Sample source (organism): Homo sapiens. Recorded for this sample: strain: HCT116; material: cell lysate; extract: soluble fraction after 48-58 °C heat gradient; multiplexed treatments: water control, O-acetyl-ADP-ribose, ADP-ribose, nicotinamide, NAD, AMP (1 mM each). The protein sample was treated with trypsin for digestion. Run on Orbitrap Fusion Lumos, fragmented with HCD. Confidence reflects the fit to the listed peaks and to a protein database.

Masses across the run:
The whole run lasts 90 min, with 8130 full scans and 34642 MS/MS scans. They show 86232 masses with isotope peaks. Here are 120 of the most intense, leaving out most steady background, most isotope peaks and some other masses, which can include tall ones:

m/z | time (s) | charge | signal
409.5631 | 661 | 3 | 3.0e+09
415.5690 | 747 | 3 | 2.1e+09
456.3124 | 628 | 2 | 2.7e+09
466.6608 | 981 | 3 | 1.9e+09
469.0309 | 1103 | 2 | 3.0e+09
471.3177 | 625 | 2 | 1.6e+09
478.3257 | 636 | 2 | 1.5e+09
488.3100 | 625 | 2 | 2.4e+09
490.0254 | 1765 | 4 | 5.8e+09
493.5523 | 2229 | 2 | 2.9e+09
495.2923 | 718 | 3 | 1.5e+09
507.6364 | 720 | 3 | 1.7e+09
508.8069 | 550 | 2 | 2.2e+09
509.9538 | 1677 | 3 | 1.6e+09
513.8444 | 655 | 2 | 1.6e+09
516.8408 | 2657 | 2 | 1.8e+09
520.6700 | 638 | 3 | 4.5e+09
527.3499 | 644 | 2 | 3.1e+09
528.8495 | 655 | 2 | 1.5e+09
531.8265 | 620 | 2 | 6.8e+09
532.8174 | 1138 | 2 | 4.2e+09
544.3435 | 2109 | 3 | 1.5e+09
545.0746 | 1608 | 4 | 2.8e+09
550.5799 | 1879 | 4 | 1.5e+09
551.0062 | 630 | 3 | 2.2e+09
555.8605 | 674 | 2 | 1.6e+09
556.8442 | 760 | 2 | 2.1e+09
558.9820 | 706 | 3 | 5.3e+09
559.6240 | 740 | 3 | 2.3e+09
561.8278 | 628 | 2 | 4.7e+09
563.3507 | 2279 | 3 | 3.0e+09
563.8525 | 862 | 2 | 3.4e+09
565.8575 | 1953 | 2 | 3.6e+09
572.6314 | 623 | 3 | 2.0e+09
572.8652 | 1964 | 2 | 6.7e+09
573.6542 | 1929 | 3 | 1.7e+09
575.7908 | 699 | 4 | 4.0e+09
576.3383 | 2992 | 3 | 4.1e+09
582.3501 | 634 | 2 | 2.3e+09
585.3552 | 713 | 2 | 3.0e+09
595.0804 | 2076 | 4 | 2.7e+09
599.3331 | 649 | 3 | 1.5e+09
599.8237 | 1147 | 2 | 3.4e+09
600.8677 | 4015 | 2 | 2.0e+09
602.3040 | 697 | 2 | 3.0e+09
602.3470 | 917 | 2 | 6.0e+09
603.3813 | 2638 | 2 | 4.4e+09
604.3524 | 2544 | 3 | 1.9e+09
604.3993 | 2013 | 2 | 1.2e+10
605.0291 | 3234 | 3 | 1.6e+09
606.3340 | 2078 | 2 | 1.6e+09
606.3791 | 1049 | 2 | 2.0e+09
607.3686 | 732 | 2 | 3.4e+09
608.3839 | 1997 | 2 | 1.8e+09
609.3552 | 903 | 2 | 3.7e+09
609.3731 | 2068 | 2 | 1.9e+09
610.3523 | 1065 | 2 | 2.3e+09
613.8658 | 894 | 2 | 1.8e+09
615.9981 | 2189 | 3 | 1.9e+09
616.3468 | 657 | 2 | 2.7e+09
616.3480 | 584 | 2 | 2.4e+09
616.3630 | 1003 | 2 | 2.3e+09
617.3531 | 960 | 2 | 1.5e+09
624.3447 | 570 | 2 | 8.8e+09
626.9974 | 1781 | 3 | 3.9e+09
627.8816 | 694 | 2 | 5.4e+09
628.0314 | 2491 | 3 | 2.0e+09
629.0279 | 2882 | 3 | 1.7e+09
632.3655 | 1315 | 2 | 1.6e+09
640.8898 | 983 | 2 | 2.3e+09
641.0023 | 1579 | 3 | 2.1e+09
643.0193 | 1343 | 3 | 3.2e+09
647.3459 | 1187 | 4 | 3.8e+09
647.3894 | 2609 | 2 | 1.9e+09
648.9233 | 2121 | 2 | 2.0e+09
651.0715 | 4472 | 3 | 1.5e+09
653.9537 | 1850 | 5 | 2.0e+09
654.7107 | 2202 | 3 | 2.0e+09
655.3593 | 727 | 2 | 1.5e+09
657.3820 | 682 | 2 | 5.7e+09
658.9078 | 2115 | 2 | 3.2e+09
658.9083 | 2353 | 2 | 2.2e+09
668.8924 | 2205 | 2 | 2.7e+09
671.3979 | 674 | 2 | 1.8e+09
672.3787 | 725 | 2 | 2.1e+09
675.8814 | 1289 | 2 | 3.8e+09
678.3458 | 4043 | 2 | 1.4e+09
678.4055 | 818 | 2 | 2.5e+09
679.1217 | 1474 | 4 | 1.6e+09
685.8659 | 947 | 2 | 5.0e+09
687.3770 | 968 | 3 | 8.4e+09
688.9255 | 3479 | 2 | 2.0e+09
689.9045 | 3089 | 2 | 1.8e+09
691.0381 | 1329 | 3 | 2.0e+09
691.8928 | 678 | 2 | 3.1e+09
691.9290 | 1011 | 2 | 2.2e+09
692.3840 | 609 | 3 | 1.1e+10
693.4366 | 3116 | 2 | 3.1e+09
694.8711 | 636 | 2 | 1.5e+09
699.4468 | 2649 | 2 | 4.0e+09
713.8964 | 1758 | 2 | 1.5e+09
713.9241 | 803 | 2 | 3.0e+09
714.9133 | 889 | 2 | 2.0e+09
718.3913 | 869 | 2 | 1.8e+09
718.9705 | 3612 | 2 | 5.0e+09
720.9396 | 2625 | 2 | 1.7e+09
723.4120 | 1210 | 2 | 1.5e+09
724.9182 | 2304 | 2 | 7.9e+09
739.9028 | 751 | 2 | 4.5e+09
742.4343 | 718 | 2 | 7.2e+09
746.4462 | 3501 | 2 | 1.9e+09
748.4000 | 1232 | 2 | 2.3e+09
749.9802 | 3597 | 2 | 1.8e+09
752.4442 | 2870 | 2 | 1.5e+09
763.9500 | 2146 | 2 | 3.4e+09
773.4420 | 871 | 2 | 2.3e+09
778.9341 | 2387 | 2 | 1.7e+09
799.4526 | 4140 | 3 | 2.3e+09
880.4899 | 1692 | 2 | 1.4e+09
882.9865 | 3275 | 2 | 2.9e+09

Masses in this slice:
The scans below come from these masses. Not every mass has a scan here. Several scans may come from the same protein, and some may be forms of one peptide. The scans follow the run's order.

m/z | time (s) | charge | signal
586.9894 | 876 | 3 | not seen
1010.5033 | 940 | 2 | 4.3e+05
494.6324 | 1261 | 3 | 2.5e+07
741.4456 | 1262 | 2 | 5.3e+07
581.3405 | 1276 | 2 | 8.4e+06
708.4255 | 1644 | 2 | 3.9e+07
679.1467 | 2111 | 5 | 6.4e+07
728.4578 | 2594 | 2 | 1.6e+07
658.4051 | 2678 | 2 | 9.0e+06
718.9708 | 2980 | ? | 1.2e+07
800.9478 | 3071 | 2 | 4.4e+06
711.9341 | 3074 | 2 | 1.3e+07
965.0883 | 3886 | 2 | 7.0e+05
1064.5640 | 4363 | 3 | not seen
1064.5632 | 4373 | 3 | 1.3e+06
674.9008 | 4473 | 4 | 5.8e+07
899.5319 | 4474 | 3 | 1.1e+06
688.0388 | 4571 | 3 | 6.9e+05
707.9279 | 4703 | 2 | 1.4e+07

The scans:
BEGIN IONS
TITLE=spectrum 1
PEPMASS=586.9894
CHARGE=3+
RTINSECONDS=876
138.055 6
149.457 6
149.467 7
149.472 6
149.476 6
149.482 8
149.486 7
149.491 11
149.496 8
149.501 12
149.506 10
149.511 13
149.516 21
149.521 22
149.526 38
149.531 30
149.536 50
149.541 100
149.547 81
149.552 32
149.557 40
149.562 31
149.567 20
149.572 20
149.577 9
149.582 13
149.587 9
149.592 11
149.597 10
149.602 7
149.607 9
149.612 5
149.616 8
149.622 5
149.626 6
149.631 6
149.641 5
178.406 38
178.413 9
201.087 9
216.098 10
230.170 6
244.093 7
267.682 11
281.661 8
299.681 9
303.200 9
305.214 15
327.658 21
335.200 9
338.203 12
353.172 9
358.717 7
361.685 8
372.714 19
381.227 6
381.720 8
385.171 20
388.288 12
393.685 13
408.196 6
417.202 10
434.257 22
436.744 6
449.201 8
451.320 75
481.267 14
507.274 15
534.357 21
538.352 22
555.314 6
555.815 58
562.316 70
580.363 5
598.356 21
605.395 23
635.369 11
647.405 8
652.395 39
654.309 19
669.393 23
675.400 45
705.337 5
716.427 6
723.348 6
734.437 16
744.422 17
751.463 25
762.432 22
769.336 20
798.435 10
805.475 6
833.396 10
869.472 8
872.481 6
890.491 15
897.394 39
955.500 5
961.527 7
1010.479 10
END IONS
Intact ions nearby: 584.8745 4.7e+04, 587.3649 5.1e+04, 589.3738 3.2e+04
Leading candidate: [+304.2071]-EQLSQAEAM[+15.9949]K[+304.2071]
Estimated probability: 0.99
Peak labels: 451.320 y1 +K[+304.2071], 598.356 y2 +M[+15.9949], 299.681 y2++, 669.393 y3 +A, 335.200 y3++, 798.435 y4 +E, 869.472 y5 +A, 434.257 b1 +[+304.2071]-E, 562.316 b2 +Q, 675.400 b3 +L, 762.432 b4 +S, 890.491 b5 +Q, 961.527 b6 +A, 534.357 y2-CH4SO, 267.682 y2-CH4SO++, 605.395 y3-CH4SO, 303.200 y3-CH4SO++, 805.475 y5-CH4SO, 744.422 b4-H2O, 872.481 b5-H2O, 647.405 a3, 734.437 a4, 305.214 intact tag

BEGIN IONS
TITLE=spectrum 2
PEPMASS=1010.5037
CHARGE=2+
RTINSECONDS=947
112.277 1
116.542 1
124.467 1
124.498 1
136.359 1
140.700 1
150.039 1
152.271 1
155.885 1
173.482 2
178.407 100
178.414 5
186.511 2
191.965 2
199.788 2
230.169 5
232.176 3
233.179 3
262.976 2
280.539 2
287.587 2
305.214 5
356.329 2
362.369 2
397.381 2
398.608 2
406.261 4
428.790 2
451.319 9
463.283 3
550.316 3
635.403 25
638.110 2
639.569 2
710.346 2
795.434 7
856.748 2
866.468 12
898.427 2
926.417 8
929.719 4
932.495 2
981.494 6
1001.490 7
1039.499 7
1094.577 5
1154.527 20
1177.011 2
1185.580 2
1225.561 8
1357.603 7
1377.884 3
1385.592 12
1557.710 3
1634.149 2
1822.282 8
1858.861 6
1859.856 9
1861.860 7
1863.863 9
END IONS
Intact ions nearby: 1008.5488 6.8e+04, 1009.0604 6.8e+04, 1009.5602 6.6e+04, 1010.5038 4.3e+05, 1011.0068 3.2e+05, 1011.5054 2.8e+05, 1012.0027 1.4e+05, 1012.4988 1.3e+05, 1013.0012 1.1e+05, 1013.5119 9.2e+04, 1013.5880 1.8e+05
Leading candidate: [+304.2071]-TGSC[+57.0215]SELDAC[+57.0215]PSK[+304.2071]
Estimated probability: 0.99
Peak labels: 451.319 y1 +K[+304.2071], 635.403 y3 +PS, 795.434 y4 +C[+57.0215], 866.468 y5 +A, 981.494 y6 +D, 1094.577 y7 +L, 1557.710 y11, 406.261 b1 +[+304.2071]-T, 463.283 b2 +G, 550.316 b3 +S, 710.346 b4 +C[+57.0215], 926.417 b6 +SE, 1039.499 b7 +L, 1154.527 b8 +D, 1225.561 b9 +A, 1385.592 b10 +C[+57.0215], 898.427 a6, 1357.603 a10, 1001.490 parent-H2O++, 305.214 intact tag

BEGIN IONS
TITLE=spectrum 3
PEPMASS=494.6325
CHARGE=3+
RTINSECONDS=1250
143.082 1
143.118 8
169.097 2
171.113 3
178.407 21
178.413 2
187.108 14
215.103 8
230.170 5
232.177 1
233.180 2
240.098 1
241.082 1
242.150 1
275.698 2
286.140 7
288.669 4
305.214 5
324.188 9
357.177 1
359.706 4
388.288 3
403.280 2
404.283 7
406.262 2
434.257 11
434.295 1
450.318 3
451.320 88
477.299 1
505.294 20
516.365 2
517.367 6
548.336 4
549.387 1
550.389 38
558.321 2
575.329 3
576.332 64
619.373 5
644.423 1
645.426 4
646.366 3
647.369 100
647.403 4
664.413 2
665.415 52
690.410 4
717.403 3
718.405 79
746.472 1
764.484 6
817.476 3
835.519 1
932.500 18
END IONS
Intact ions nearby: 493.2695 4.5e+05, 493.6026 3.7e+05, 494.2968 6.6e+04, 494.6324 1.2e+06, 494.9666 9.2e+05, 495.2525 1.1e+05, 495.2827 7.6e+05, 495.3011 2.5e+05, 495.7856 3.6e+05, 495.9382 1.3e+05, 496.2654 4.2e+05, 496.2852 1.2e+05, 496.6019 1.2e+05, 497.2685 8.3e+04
Leading candidate: [+304.2071]-EAAAAVDVK[+304.2071]
Estimated probability: 0.99
Peak labels: 451.320 y1 +K[+304.2071], 550.389 y2 +V, 275.698 y2++, 665.415 y3 +D, 764.484 y4 +V, 835.519 y5 +A, 434.257 b1 +[+304.2071]-E, 505.294 b2 +A, 576.332 b3 +A, 647.369 b4 +A, 718.405 b5 +A, 817.476 b6 +V, 932.500 b7 +D, 434.295 y1-NH3, 647.403 y3-H2O, 746.472 y4-H2O, 558.321 b3-H2O, 406.262 a1, 477.299 a2, 548.336 a3, 619.373 a4, 690.410 a5, 143.082 int. AA, 143.118 int. AV-CO, 171.113 int. AV, 187.108 int. VD-CO, 215.103 int. VD, 242.150 int. AAV, 286.140 int. AVD, 357.177 int. AAVD, 305.214 intact tag

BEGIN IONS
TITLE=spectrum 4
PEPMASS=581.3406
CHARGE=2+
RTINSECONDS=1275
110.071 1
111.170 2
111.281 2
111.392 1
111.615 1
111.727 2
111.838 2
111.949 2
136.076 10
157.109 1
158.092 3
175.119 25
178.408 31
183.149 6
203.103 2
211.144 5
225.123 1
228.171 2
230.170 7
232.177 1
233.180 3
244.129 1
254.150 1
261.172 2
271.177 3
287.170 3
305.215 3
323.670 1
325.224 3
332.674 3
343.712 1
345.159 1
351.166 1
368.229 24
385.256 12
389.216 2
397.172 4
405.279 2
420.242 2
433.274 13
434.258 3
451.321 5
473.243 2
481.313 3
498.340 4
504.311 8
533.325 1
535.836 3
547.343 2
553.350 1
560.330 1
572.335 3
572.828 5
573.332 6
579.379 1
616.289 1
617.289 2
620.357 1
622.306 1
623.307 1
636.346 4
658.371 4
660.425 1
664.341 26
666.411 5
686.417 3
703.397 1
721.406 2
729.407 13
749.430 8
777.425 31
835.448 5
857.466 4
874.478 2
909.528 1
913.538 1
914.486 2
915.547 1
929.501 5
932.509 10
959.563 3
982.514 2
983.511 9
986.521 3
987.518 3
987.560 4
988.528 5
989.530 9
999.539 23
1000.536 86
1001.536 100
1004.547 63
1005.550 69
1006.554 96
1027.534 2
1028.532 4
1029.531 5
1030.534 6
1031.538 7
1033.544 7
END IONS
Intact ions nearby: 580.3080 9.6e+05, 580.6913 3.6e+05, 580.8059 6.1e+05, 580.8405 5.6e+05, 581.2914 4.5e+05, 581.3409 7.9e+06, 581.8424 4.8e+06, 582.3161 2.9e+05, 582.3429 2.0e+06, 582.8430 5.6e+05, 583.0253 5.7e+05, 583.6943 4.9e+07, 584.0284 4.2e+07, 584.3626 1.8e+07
Leading candidate: [+304.2071]-QAC[+57.0215]LPLR
Estimated probability: 0.99
Peak labels: 175.119 y1 +R, 385.256 y3 +PL, 498.340 y4 +L, 658.371 y5 +C[+57.0215], 729.407 y6 +A, 433.274 b1 +[+304.2071]-Q, 504.311 b2 +A, 664.341 b3 +C[+57.0215], 777.425 b4 +L, 874.478 b5 +P, 987.560 b6 +L, 157.109 y1-H2O, 158.092 y1-NH3, 271.177 y2-NH3, 368.229 y3-NH3, 481.313 y4-NH3, 405.279 a1, 636.346 a3, 749.430 a4, 959.563 a6, 572.335 parent-H2O++, 572.828 parent-NH3++, 345.159 int. AC[+57.0215]L, 305.215 intact tag, 573.332 parent-NH3++ isotope

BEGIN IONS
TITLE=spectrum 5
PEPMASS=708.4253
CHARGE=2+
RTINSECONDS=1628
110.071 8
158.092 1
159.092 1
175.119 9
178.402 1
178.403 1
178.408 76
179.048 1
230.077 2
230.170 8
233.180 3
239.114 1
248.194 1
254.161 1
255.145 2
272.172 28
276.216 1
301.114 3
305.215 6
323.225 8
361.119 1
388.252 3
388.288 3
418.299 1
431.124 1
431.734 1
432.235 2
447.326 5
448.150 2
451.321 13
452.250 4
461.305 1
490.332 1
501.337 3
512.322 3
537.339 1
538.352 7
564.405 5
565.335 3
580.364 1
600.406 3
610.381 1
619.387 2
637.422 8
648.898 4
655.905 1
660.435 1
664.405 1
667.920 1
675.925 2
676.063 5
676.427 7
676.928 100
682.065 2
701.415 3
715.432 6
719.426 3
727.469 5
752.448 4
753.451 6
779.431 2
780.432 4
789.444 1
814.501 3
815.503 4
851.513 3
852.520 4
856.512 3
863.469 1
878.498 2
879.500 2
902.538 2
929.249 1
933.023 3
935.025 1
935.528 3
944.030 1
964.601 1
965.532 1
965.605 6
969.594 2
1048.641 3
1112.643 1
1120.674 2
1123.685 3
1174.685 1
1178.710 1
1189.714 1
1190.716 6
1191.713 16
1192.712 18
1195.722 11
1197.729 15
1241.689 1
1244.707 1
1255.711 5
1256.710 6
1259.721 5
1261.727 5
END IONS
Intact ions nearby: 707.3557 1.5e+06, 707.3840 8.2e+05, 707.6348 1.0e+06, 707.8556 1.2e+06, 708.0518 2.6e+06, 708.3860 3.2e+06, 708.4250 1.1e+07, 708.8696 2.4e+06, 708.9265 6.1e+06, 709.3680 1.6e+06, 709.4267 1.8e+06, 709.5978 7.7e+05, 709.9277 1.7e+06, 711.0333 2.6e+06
Leading candidate: [+304.2071]-M[+15.9949]IVDVSK[+304.2071]
Estimated probability: 0.90
Peak labels: 451.321 y1 +K[+304.2071], 538.352 y2 +S, 637.422 y3 +V, 752.448 y4 +D, 851.513 y5 +V, 964.601 y6 +I, 452.250 b1 +[+304.2071]-M[+15.9949], 565.335 b2 +I, 664.405 b3 +V, 779.431 b4 +D, 878.498 b5 +V, 965.532 b6 +S, 501.337 b2-CH4SO, 600.406 b3-CH4SO, 715.432 b4-CH4SO, 814.501 b5-CH4SO, 537.339 a2, 676.427 parent-CH4SO++, 305.215 intact tag

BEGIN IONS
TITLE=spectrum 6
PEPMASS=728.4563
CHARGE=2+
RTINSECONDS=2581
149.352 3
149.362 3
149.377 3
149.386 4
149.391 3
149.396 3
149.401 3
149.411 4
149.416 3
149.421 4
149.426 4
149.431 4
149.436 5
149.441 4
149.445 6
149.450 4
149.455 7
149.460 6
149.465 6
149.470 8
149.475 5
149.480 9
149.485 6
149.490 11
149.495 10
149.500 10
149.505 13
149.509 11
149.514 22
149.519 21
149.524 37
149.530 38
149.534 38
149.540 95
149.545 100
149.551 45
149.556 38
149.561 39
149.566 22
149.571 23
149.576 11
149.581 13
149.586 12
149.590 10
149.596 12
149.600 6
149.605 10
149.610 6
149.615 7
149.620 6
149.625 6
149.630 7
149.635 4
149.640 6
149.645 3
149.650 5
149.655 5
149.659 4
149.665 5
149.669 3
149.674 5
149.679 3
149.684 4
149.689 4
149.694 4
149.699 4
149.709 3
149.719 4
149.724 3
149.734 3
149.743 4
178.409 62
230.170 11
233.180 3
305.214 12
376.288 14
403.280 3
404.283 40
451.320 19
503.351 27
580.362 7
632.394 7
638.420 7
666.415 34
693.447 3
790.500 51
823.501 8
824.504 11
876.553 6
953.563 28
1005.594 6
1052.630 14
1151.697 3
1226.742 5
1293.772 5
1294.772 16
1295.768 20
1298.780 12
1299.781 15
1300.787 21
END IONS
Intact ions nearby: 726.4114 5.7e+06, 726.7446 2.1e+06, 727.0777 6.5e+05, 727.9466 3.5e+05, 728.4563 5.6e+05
Leading candidate: [+304.2071]-VVYPLEK[+304.2071]
Estimated probability: 0.99
Peak labels: 451.320 y1 +K[+304.2071], 580.362 y2 +E, 693.447 y3 +L, 790.500 y4 +P, 953.563 y5 +Y, 1052.630 y6 +V, 404.283 b1 +[+304.2071]-V, 503.351 b2 +V, 666.415 b3 +Y, 876.553 b5 +PL, 1005.594 b6 +E, 376.288 a1, 638.420 a3, 305.214 intact tag

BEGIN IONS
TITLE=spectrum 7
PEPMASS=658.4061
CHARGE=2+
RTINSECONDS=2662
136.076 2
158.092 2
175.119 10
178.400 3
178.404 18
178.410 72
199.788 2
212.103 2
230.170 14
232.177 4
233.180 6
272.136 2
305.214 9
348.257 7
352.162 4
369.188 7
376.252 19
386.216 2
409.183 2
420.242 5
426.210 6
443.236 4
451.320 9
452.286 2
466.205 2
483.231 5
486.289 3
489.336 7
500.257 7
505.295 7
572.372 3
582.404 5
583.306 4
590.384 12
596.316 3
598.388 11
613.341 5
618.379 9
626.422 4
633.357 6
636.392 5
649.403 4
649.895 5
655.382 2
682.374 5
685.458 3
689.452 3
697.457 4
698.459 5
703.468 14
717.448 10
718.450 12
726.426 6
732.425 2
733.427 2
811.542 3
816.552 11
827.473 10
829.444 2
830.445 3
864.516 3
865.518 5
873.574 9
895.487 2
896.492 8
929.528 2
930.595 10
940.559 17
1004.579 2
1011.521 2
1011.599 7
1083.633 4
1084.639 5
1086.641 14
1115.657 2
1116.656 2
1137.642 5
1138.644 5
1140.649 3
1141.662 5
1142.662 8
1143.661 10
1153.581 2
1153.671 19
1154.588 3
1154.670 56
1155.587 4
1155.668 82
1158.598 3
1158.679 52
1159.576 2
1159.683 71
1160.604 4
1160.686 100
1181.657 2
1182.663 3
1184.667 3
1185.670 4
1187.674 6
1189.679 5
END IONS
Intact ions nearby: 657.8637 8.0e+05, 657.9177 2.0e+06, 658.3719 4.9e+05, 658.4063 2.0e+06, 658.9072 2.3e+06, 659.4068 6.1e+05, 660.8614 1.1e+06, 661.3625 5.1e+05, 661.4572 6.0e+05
Leading candidate: [+304.2071]-ALTLLGGPNR
Estimated probability: 0.99
Peak labels: 175.119 y1 +R, 386.216 y3 +PN, 443.236 y4 +G, 500.257 y5 +G, 613.341 y6 +L, 726.426 y7 +L, 827.473 y8 +T, 940.559 y9 +L, 376.252 b1 +[+304.2071]-A, 489.336 b2 +L, 590.384 b3 +T, 703.468 b4 +L, 816.552 b5 +L, 873.574 b6 +G, 930.595 b7 +G, 158.092 y1-NH3, 272.136 y2-NH3, 369.188 y3-NH3, 426.210 y4-NH3, 483.231 y5-NH3, 596.316 y6-NH3, 572.372 b3-H2O, 685.458 b4-H2O, 348.257 a1, 649.403 parent-H2O++, 649.895 parent-NH3++, 305.214 intact tag

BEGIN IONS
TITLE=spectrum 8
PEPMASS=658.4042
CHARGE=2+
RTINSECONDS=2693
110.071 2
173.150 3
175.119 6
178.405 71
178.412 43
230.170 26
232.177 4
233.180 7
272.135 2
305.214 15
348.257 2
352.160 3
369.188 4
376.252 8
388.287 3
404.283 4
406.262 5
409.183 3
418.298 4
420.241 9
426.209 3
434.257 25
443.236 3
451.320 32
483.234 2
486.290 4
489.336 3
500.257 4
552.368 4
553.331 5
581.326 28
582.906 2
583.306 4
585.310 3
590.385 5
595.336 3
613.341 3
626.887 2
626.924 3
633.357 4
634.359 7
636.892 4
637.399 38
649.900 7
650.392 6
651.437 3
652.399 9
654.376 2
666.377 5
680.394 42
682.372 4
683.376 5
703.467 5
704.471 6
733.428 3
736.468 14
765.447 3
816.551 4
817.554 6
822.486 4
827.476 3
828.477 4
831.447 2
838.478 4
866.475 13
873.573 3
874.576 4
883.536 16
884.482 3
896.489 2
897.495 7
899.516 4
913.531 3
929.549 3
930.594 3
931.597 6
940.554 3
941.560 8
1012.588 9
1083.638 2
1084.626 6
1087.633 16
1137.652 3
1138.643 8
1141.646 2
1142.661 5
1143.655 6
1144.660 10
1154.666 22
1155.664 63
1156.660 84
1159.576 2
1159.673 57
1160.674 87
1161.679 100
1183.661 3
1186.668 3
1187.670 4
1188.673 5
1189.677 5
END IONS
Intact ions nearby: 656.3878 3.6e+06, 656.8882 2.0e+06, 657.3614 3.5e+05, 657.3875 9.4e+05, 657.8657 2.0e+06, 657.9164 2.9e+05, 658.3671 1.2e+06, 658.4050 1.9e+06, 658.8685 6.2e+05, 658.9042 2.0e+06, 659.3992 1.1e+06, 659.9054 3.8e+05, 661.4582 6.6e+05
Same precursor as scan 7. Recurring here: that scan's b6, b7, y1, y4, y5, y6, y8 and y9.
Leading candidate: [+304.2071]-ALTLLGGPNR
Estimated probability: 0.90
Peak labels: 175.119 y1 +R, 443.236 y4 +GPN, 500.257 y5 +G, 613.341 y6 +L, 827.476 y8 +TL, 940.554 y9 +L, 376.252 b1 +[+304.2071]-A, 489.336 b2 +L, 590.385 b3 +T, 703.467 b4 +L, 816.551 b5 +L, 873.573 b6 +G, 930.594 b7 +G, 272.135 y2-NH3, 369.188 y3-NH3, 426.209 y4-NH3, 483.234 y5-NH3, 348.257 a1, 305.214 intact tag

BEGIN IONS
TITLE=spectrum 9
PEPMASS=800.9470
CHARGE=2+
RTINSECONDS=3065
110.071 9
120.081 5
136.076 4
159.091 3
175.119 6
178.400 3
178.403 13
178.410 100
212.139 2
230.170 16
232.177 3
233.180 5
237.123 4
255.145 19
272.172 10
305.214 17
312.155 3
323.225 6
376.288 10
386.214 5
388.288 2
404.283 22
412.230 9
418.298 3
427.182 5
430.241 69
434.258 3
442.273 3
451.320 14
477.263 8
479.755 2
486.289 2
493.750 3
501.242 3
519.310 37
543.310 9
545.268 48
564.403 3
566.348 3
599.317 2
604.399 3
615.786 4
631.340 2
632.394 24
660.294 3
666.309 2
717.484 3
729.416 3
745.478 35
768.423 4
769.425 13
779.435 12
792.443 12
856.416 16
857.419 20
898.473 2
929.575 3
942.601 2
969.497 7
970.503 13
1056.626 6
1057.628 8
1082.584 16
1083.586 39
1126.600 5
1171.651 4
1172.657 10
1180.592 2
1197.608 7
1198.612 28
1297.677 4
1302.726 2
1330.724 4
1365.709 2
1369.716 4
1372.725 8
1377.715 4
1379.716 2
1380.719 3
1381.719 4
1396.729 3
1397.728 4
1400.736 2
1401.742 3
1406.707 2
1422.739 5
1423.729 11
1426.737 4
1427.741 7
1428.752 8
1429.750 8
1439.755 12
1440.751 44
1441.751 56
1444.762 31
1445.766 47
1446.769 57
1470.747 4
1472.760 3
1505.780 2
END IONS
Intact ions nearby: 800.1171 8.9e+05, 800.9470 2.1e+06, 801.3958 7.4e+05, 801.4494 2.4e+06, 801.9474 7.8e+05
Leading candidate: [+304.2071]-VDILPVDDGTPR
Estimated probability: 0.99
Peak labels: 175.119 y1 +R, 272.172 y2 +P, 430.241 y4 +GT, 545.268 y5 +D, 660.294 y6 +D, 856.416 y8 +PV, 969.497 y9 +L, 1082.584 y10 +I, 1197.608 y11 +D, 404.283 b1 +[+304.2071]-V, 519.310 b2 +D, 632.394 b3 +I, 745.478 b4 +L, 1056.626 b7 +PVD, 1171.651 b8 +D, 255.145 y2-NH3, 412.230 y4-H2O, 1180.592 y11-NH3, 376.288 a1, 604.399 a3, 717.484 a4, 312.155 int. PVD, 427.182 int. PVDD, 305.214 intact tag

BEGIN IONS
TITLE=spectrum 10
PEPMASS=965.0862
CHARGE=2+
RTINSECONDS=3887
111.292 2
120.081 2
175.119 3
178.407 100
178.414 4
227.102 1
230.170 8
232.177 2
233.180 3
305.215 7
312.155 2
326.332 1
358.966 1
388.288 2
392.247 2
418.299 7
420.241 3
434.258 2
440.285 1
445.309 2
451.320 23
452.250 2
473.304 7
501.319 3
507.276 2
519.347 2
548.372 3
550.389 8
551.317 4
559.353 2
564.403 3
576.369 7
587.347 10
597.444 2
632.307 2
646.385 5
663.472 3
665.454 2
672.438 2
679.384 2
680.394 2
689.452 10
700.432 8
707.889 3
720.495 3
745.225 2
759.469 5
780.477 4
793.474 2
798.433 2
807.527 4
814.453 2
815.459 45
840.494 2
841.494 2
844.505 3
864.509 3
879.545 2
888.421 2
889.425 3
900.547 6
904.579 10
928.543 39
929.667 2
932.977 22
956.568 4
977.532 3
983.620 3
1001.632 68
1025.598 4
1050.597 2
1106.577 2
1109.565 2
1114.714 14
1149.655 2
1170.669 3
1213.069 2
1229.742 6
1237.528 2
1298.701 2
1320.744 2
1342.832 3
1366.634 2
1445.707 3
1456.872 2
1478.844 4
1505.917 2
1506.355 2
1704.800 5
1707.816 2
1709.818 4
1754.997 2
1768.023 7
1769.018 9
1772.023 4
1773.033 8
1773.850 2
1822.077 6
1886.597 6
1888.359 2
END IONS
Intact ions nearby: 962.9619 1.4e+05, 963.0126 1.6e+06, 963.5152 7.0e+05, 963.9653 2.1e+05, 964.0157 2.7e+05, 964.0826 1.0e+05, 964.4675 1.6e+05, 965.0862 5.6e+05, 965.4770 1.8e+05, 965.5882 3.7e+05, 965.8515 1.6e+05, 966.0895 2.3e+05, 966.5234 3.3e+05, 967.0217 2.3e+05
Leading candidate: [+304.2071]-PANIDLPPSGIVK[+304.2071]
Estimated probability: 0.99
Peak labels: 451.320 y1 +K[+304.2071], 550.389 y2 +V, 663.472 y3 +I, 720.495 y4 +G, 807.527 y5 +S, 904.579 y6 +P, 1001.632 y7 +P, 501.319 y7++, 1114.714 y8 +L, 1229.742 y9 +D, 1342.832 y10 +I, 1456.872 y11 +N, 473.304 b2 +[+304.2071]-PA, 587.347 b3 +N, 700.432 b4 +I, 815.459 b5 +D, 928.543 b6 +L, 1025.598 b7 +P, 1478.844 b12, 983.620 y7-H2O, 798.433 b5-NH3, 445.309 a2, 559.353 a3, 672.438 a4, 900.547 a6, 956.568 parent-NH3++, 452.250 int. PPSGI, 551.317 int. PPSGIV, 305.215 intact tag

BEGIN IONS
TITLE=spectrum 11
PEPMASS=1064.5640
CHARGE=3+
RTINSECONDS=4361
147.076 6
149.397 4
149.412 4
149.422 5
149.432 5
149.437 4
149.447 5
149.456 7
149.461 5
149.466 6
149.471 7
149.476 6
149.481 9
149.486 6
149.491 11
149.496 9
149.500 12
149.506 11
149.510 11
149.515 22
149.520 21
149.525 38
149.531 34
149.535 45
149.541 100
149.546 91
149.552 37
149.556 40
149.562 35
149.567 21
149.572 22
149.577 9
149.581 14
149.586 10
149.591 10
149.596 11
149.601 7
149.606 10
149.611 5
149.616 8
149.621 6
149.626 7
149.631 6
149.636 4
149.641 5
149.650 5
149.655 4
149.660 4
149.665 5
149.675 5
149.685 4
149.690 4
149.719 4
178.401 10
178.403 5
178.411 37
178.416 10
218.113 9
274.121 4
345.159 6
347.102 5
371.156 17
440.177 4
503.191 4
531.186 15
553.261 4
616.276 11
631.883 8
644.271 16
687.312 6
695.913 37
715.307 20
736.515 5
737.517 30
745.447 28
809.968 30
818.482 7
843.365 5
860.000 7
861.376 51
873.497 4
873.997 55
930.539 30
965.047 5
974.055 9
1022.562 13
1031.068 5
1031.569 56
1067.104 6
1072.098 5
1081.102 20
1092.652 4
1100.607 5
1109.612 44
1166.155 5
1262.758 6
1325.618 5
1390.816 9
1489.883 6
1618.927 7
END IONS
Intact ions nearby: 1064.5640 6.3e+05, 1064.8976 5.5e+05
Leading candidate: [+304.2071]-K[+304.2071]PEEGLQVEQLSDVGIPSGEC[+57.0215]LAQ
Estimated probability: 0.99
Peak labels: 147.076 y1 +Q, 218.113 y2 +A, 861.376 y8, 737.517 b1 +[+304.2071]-K[+304.2071], 1092.652 b4 +PEE, 1262.758 b6 +GL, 631.883 b6++, 1390.816 b7 +Q, 695.913 b7++, 1489.883 b8 +V, 745.447 b8++, 1618.927 b9 +E, 809.968 b9++, 873.997 b10++ +Q, 930.539 b11++ +L, 974.055 b12++ +S, 1031.569 b13++ +D, 1081.102 b14++ +V, 1109.612 b15++ +G, 1166.155 b16++ +I, 843.365 y8-H2O, 965.047 b12-H2O++, 1022.562 b13-H2O++, 1072.098 b14-H2O++, 1100.607 b15-H2O++, 345.159 int. C[+57.0215]LA, 347.102 int. GEC[+57.0215], 371.156 int. PSGE, 531.186 int. PSGEC[+57.0215], 644.271 int. PSGEC[+57.0215]L

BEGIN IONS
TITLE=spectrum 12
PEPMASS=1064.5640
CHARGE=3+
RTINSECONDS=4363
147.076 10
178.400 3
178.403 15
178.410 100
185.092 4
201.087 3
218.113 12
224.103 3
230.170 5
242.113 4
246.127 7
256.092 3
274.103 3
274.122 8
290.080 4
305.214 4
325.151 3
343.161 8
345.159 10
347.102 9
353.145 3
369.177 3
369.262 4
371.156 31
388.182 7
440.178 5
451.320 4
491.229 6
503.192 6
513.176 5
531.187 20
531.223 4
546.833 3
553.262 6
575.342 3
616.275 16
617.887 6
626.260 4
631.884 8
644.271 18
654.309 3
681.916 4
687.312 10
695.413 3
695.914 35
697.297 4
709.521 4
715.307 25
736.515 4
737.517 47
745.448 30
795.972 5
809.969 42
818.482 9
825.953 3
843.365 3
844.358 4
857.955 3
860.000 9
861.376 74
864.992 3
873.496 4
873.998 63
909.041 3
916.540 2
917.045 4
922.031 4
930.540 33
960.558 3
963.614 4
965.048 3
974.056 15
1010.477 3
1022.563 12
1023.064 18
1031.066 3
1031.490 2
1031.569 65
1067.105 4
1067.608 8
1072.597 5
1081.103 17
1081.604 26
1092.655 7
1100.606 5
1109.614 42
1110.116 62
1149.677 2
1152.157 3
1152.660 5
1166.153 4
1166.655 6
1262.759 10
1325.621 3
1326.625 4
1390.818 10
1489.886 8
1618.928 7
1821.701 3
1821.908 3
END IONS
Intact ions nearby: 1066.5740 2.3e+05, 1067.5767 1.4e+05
The same precursor as scan 11 and at about the same time. The peaks in common include that scan's b12++, b13++, b14++, b15++, b16++, y1, y2 and y8.
Leading candidate: [+304.2071]-K[+304.2071]PEEGLQVEQLSDVGIPSGEC[+57.0215]LAQ
Estimated probability: 0.99
Peak labels: 147.076 y1 +Q, 218.113 y2 +A, 491.229 y4 +C[+57.0215]L, 861.376 y8, 1031.490 y10 +GI, 737.517 b1 +[+304.2071]-K[+304.2071], 369.262 b1++, 963.614 b3 +PE, 1092.655 b4 +E, 546.833 b4++, 1149.677 b5 +G, 575.342 b5++, 1262.759 b6 +L, 631.884 b6++, 1390.818 b7 +Q, 695.914 b7++, 1489.886 b8 +V, 745.448 b8++, 1618.928 b9 +E, 809.969 b9++, 873.998 b10++ +Q, 930.540 b11++ +L, 974.056 b12++ +S, 1031.569 b13++ +D, 1081.103 b14++ +V, 1109.614 b15++ +G, 1166.153 b16++ +I, 201.087 y2-NH3, 843.365 y8-H2O, 844.358 y8-NH3, 864.992 b10-H2O++, 922.031 b11-NH3++, 965.048 b12-H2O++, 1022.563 b13-H2O++, 1023.064 b13-NH3++, 1072.597 b14-NH3++, 1100.606 b15-H2O++, 709.521 a1, 185.092 int. PS, 224.103 int. PSG-H2O, 242.113 int. PSG, 246.127 int. C[+57.0215]L-CO, 256.092 int. SGE-H2O, 274.103 int. SGE, 274.122 int. C[+57.0215]L, 290.080 int. EC[+57.0215], 345.159 int. C[+57.0215]LA, 347.102 int. GEC[+57.0215], 371.156 int. PSGE, 531.187 int. PSGEC[+57.0215], 644.271 int. PSGEC[+57.0215]L, 654.309 int. PEEGLQ, 305.214 intact tag, 1081.604 b14++ isotope, 1110.116 b15++ isotope, 1166.655 b16++ isotope

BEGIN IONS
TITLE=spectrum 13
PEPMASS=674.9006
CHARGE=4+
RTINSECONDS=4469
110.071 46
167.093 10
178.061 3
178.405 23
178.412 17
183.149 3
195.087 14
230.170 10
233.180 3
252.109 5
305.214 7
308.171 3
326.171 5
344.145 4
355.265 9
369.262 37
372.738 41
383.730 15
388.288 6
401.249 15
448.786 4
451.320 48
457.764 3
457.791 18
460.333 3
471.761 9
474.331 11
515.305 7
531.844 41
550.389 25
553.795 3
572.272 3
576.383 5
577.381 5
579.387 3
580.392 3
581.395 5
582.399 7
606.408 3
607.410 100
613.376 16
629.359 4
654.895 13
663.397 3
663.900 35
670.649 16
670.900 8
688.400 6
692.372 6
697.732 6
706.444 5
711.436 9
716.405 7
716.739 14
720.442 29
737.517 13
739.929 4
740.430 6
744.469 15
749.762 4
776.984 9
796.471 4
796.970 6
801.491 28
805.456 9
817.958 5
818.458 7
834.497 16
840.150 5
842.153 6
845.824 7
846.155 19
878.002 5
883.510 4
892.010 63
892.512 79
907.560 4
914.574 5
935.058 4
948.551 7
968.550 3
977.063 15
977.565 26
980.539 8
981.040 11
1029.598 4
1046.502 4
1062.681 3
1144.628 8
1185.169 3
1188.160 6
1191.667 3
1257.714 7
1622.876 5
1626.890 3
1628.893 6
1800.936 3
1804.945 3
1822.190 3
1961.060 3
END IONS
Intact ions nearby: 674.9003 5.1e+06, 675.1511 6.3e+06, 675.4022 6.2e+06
Leading candidate: [+304.2071]-K[+304.2071]PIDYTILDDIGHGVK[+304.2071]
Estimated probability: 0.99
Peak labels: 451.320 y1 +K[+304.2071], 550.389 y2 +V, 607.410 y3 +G, 744.469 y4 +H, 372.738 y4++, 801.491 y5 +G, 401.249 y5++, 914.574 y6 +I, 457.791 y6++, 1029.598 y7 +D, 515.305 y7++, 1144.628 y8 +D, 1257.714 y9 +L, 629.359 y9++, 817.958 y12++ +YTI, 980.539 y15++ +PID, 737.517 b1 +[+304.2071]-K[+304.2071], 369.262 b1++, 474.331 b3++ +PI, 1062.681 b4 +D, 531.844 b4++, 613.376 b5++ +Y, 663.900 b6++ +T, 720.442 b7++ +I, 776.984 b8++ +L, 834.497 b9++ +D, 892.010 b10++ +D, 948.551 b11++ +I, 977.063 b12++ +G, 716.405 b14+++ +HG, 654.895 b6-H2O++, 711.436 b7-H2O++, 968.550 b12-NH3++, 670.649 parent-NH3++++, 167.093 int. GH-CO, 195.087 int. GH, 252.109 int. GHG, 308.171 int. IGH, 326.171 int. PID, 344.145 int. LDD, 110.071 Imm-H, 305.214 intact tag, 670.900 parent-NH3++++ isotope, 716.739 b14+++ isotope, 818.458 y12++ isotope, 892.512 b10++ isotope, 977.565 b12++ isotope, 981.040 y15++ isotope

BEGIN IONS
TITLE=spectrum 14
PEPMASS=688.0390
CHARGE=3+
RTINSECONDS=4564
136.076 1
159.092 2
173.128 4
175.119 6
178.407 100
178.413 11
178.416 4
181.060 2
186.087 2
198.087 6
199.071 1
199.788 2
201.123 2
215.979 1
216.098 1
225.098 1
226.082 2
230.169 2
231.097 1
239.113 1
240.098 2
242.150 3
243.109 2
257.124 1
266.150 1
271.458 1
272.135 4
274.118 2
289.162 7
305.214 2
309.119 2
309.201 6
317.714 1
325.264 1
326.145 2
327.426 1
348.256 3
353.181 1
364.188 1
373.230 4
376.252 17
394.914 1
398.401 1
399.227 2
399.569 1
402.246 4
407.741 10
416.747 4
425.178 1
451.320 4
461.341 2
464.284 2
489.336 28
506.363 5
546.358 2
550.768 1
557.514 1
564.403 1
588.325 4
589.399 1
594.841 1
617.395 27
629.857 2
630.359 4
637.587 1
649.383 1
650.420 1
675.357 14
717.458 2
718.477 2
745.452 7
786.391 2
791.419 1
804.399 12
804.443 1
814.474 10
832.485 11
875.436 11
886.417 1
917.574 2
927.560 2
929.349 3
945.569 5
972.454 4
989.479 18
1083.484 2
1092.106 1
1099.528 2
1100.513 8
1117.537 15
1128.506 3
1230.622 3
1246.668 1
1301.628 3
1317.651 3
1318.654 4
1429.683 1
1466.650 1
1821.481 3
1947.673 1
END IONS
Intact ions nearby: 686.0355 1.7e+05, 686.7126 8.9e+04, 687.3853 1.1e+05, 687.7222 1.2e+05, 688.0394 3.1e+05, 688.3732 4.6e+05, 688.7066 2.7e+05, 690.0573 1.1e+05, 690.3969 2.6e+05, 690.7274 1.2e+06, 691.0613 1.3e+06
Leading candidate: [+304.2071]-ALQQSLQNAESWINR
Estimated probability: 0.99
Peak labels: 175.119 y1 +R, 289.162 y2 +N, 402.246 y3 +I, 588.325 y4 +W, 675.357 y5 +S, 804.399 y6 +E, 875.436 y7 +A, 989.479 y8 +N, 1117.537 y9 +Q, 1230.622 y10 +L, 1317.651 y11 +S, 376.252 b1 +[+304.2071]-A, 489.336 b2 +L, 617.395 b3 +Q, 745.452 b4 +Q, 832.485 b5 +S, 945.569 b6 +L, 272.135 y2-NH3, 786.391 y6-H2O, 972.454 y8-NH3, 1099.528 y9-H2O, 1100.513 y9-NH3, 814.474 b5-H2O, 927.560 b6-H2O, 348.256 a1, 461.341 a2, 589.399 a3, 717.458 a4, 917.574 a6, 173.128 int. SL-CO, 186.087 int. NA, 198.087 int. QS-H2O, 201.123 int. SL, 216.098 int. QS, 242.150 int. LQ, 243.109 int. QN, 257.124 int. QQ, 274.118 int. SW, 159.092 Imm-W, 305.214 intact tag

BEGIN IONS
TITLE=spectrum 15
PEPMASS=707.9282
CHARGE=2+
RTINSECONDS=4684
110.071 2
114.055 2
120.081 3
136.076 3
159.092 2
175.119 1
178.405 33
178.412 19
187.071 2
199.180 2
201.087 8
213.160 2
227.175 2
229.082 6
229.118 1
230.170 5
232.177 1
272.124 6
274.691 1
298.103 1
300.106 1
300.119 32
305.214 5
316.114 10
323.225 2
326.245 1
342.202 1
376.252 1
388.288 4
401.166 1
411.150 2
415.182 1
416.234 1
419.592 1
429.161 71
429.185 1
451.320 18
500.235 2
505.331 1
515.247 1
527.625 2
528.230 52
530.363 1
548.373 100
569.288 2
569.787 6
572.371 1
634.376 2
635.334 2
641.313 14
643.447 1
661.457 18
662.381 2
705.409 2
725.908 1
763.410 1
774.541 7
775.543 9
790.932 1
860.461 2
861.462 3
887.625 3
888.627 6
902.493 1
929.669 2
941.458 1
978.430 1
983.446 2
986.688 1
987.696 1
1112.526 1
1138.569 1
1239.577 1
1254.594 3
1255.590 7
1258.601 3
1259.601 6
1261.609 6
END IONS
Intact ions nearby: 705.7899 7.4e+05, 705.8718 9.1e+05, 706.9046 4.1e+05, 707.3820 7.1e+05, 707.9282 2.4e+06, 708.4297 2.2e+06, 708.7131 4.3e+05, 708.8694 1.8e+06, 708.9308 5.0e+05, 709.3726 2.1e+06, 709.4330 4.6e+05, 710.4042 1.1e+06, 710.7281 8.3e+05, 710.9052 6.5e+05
Leading candidate: [+42.0106]-ADAEVIILPK[+304.2071]
Estimated probability: 0.99
Peak labels: 451.320 y1 +K[+304.2071], 548.373 y2 +P, 661.457 y3 +L, 774.541 y4 +I, 887.625 y5 +I, 986.688 y6 +V, 114.055 b1 +[+42.0106]-A, 229.082 b2 +D, 300.119 b3 +A, 429.161 b4 +E, 528.230 b5 +V, 641.313 b6 +I, 530.363 y2-H2O, 643.447 y3-H2O, 411.150 b4-H2O, 201.087 a2, 272.124 a3, 401.166 a4, 500.235 a5, 187.071 int. DA, 199.180 int. II-CO, 213.160 int. VI, 227.175 int. II, 229.118 int. EV, 298.103 int. DAE-H2O, 316.114 int. DAE, 326.245 int. VII, 342.202 int. EVI, 415.182 int. DAEV, 305.214 intact tag

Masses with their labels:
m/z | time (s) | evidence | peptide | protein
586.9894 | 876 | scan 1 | [+304.2071]-EQLSQAEAM[+15.9949]K[+304.2071] | KIF13A
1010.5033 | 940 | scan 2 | [+304.2071]-TGSC[+57.0215]SELDAC[+57.0215]PSK[+304.2071] | KIF13A
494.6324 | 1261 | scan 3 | [+304.2071]-EAAAAVDVK[+304.2071] | DIP2B
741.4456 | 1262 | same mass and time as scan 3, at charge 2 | [+304.2071]-EAAAAVDVK[+304.2071] | DIP2B
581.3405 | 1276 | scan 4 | [+304.2071]-QAC[+57.0215]LPLR | FRAS1
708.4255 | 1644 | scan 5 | [+304.2071]-M[+15.9949]IVDVSK[+304.2071] | DIP2B
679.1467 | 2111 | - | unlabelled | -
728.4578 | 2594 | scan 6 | [+304.2071]-VVYPLEK[+304.2071] | DKC1
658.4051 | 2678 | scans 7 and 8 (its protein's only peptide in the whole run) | [+304.2071]-ALTLLGGPNR | EDC3 (rests on one peptide)
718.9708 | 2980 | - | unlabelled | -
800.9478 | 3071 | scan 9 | [+304.2071]-VDILPVDDGTPR | FRAS1
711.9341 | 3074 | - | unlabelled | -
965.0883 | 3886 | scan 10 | [+304.2071]-PANIDLPPSGIVK[+304.2071] | DIP2B
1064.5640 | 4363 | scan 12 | [+304.2071]-K[+304.2071]PEEGLQVEQLSDVGIPSGEC[+57.0215]LAQ | FRAS1
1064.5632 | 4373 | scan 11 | [+304.2071]-K[+304.2071]PEEGLQVEQLSDVGIPSGEC[+57.0215]LAQ | FRAS1
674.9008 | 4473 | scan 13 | [+304.2071]-K[+304.2071]PIDYTILDDIGHGVK[+304.2071] | ABI2
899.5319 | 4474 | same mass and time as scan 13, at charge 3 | [+304.2071]-K[+304.2071]PIDYTILDDIGHGVK[+304.2071] | ABI2
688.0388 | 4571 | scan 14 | [+304.2071]-ALQQSLQNAESWINR | DIP2B
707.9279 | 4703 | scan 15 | [+42.0106]-ADAEVIILPK[+304.2071] | DKC1

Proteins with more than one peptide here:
- Scans 1 and 2: 2 peptides of Kinesin-like protein KIF13A (KIF13A, Q9H1H9). These scans cover residues 379-388 and 1696-1708 of its 1805 residues.
- Scans 3, 5, 10 and 14: 4 peptides of Disco-interacting protein 2 homolog B (DIP2B, Q9P265). These scans cover residues 163-177, 237-249, 1093-1099 and 1117-1125 of its 1576 residues.
- Scans 4, 9, 11 and 12: 3 peptides of Extracellular matrix organizing protein FRAS1 (FRAS1, Q86XX4). These scans cover residues 254-260, 675-698 and 2430-2441 of its 4008 residues.
- Scans 6 and 15: 2 peptides of H/ACA ribonucleoprotein complex subunit DKC1 (DKC1, O60832). These scans cover residues 2-11 and 285-291 of its 514 residues.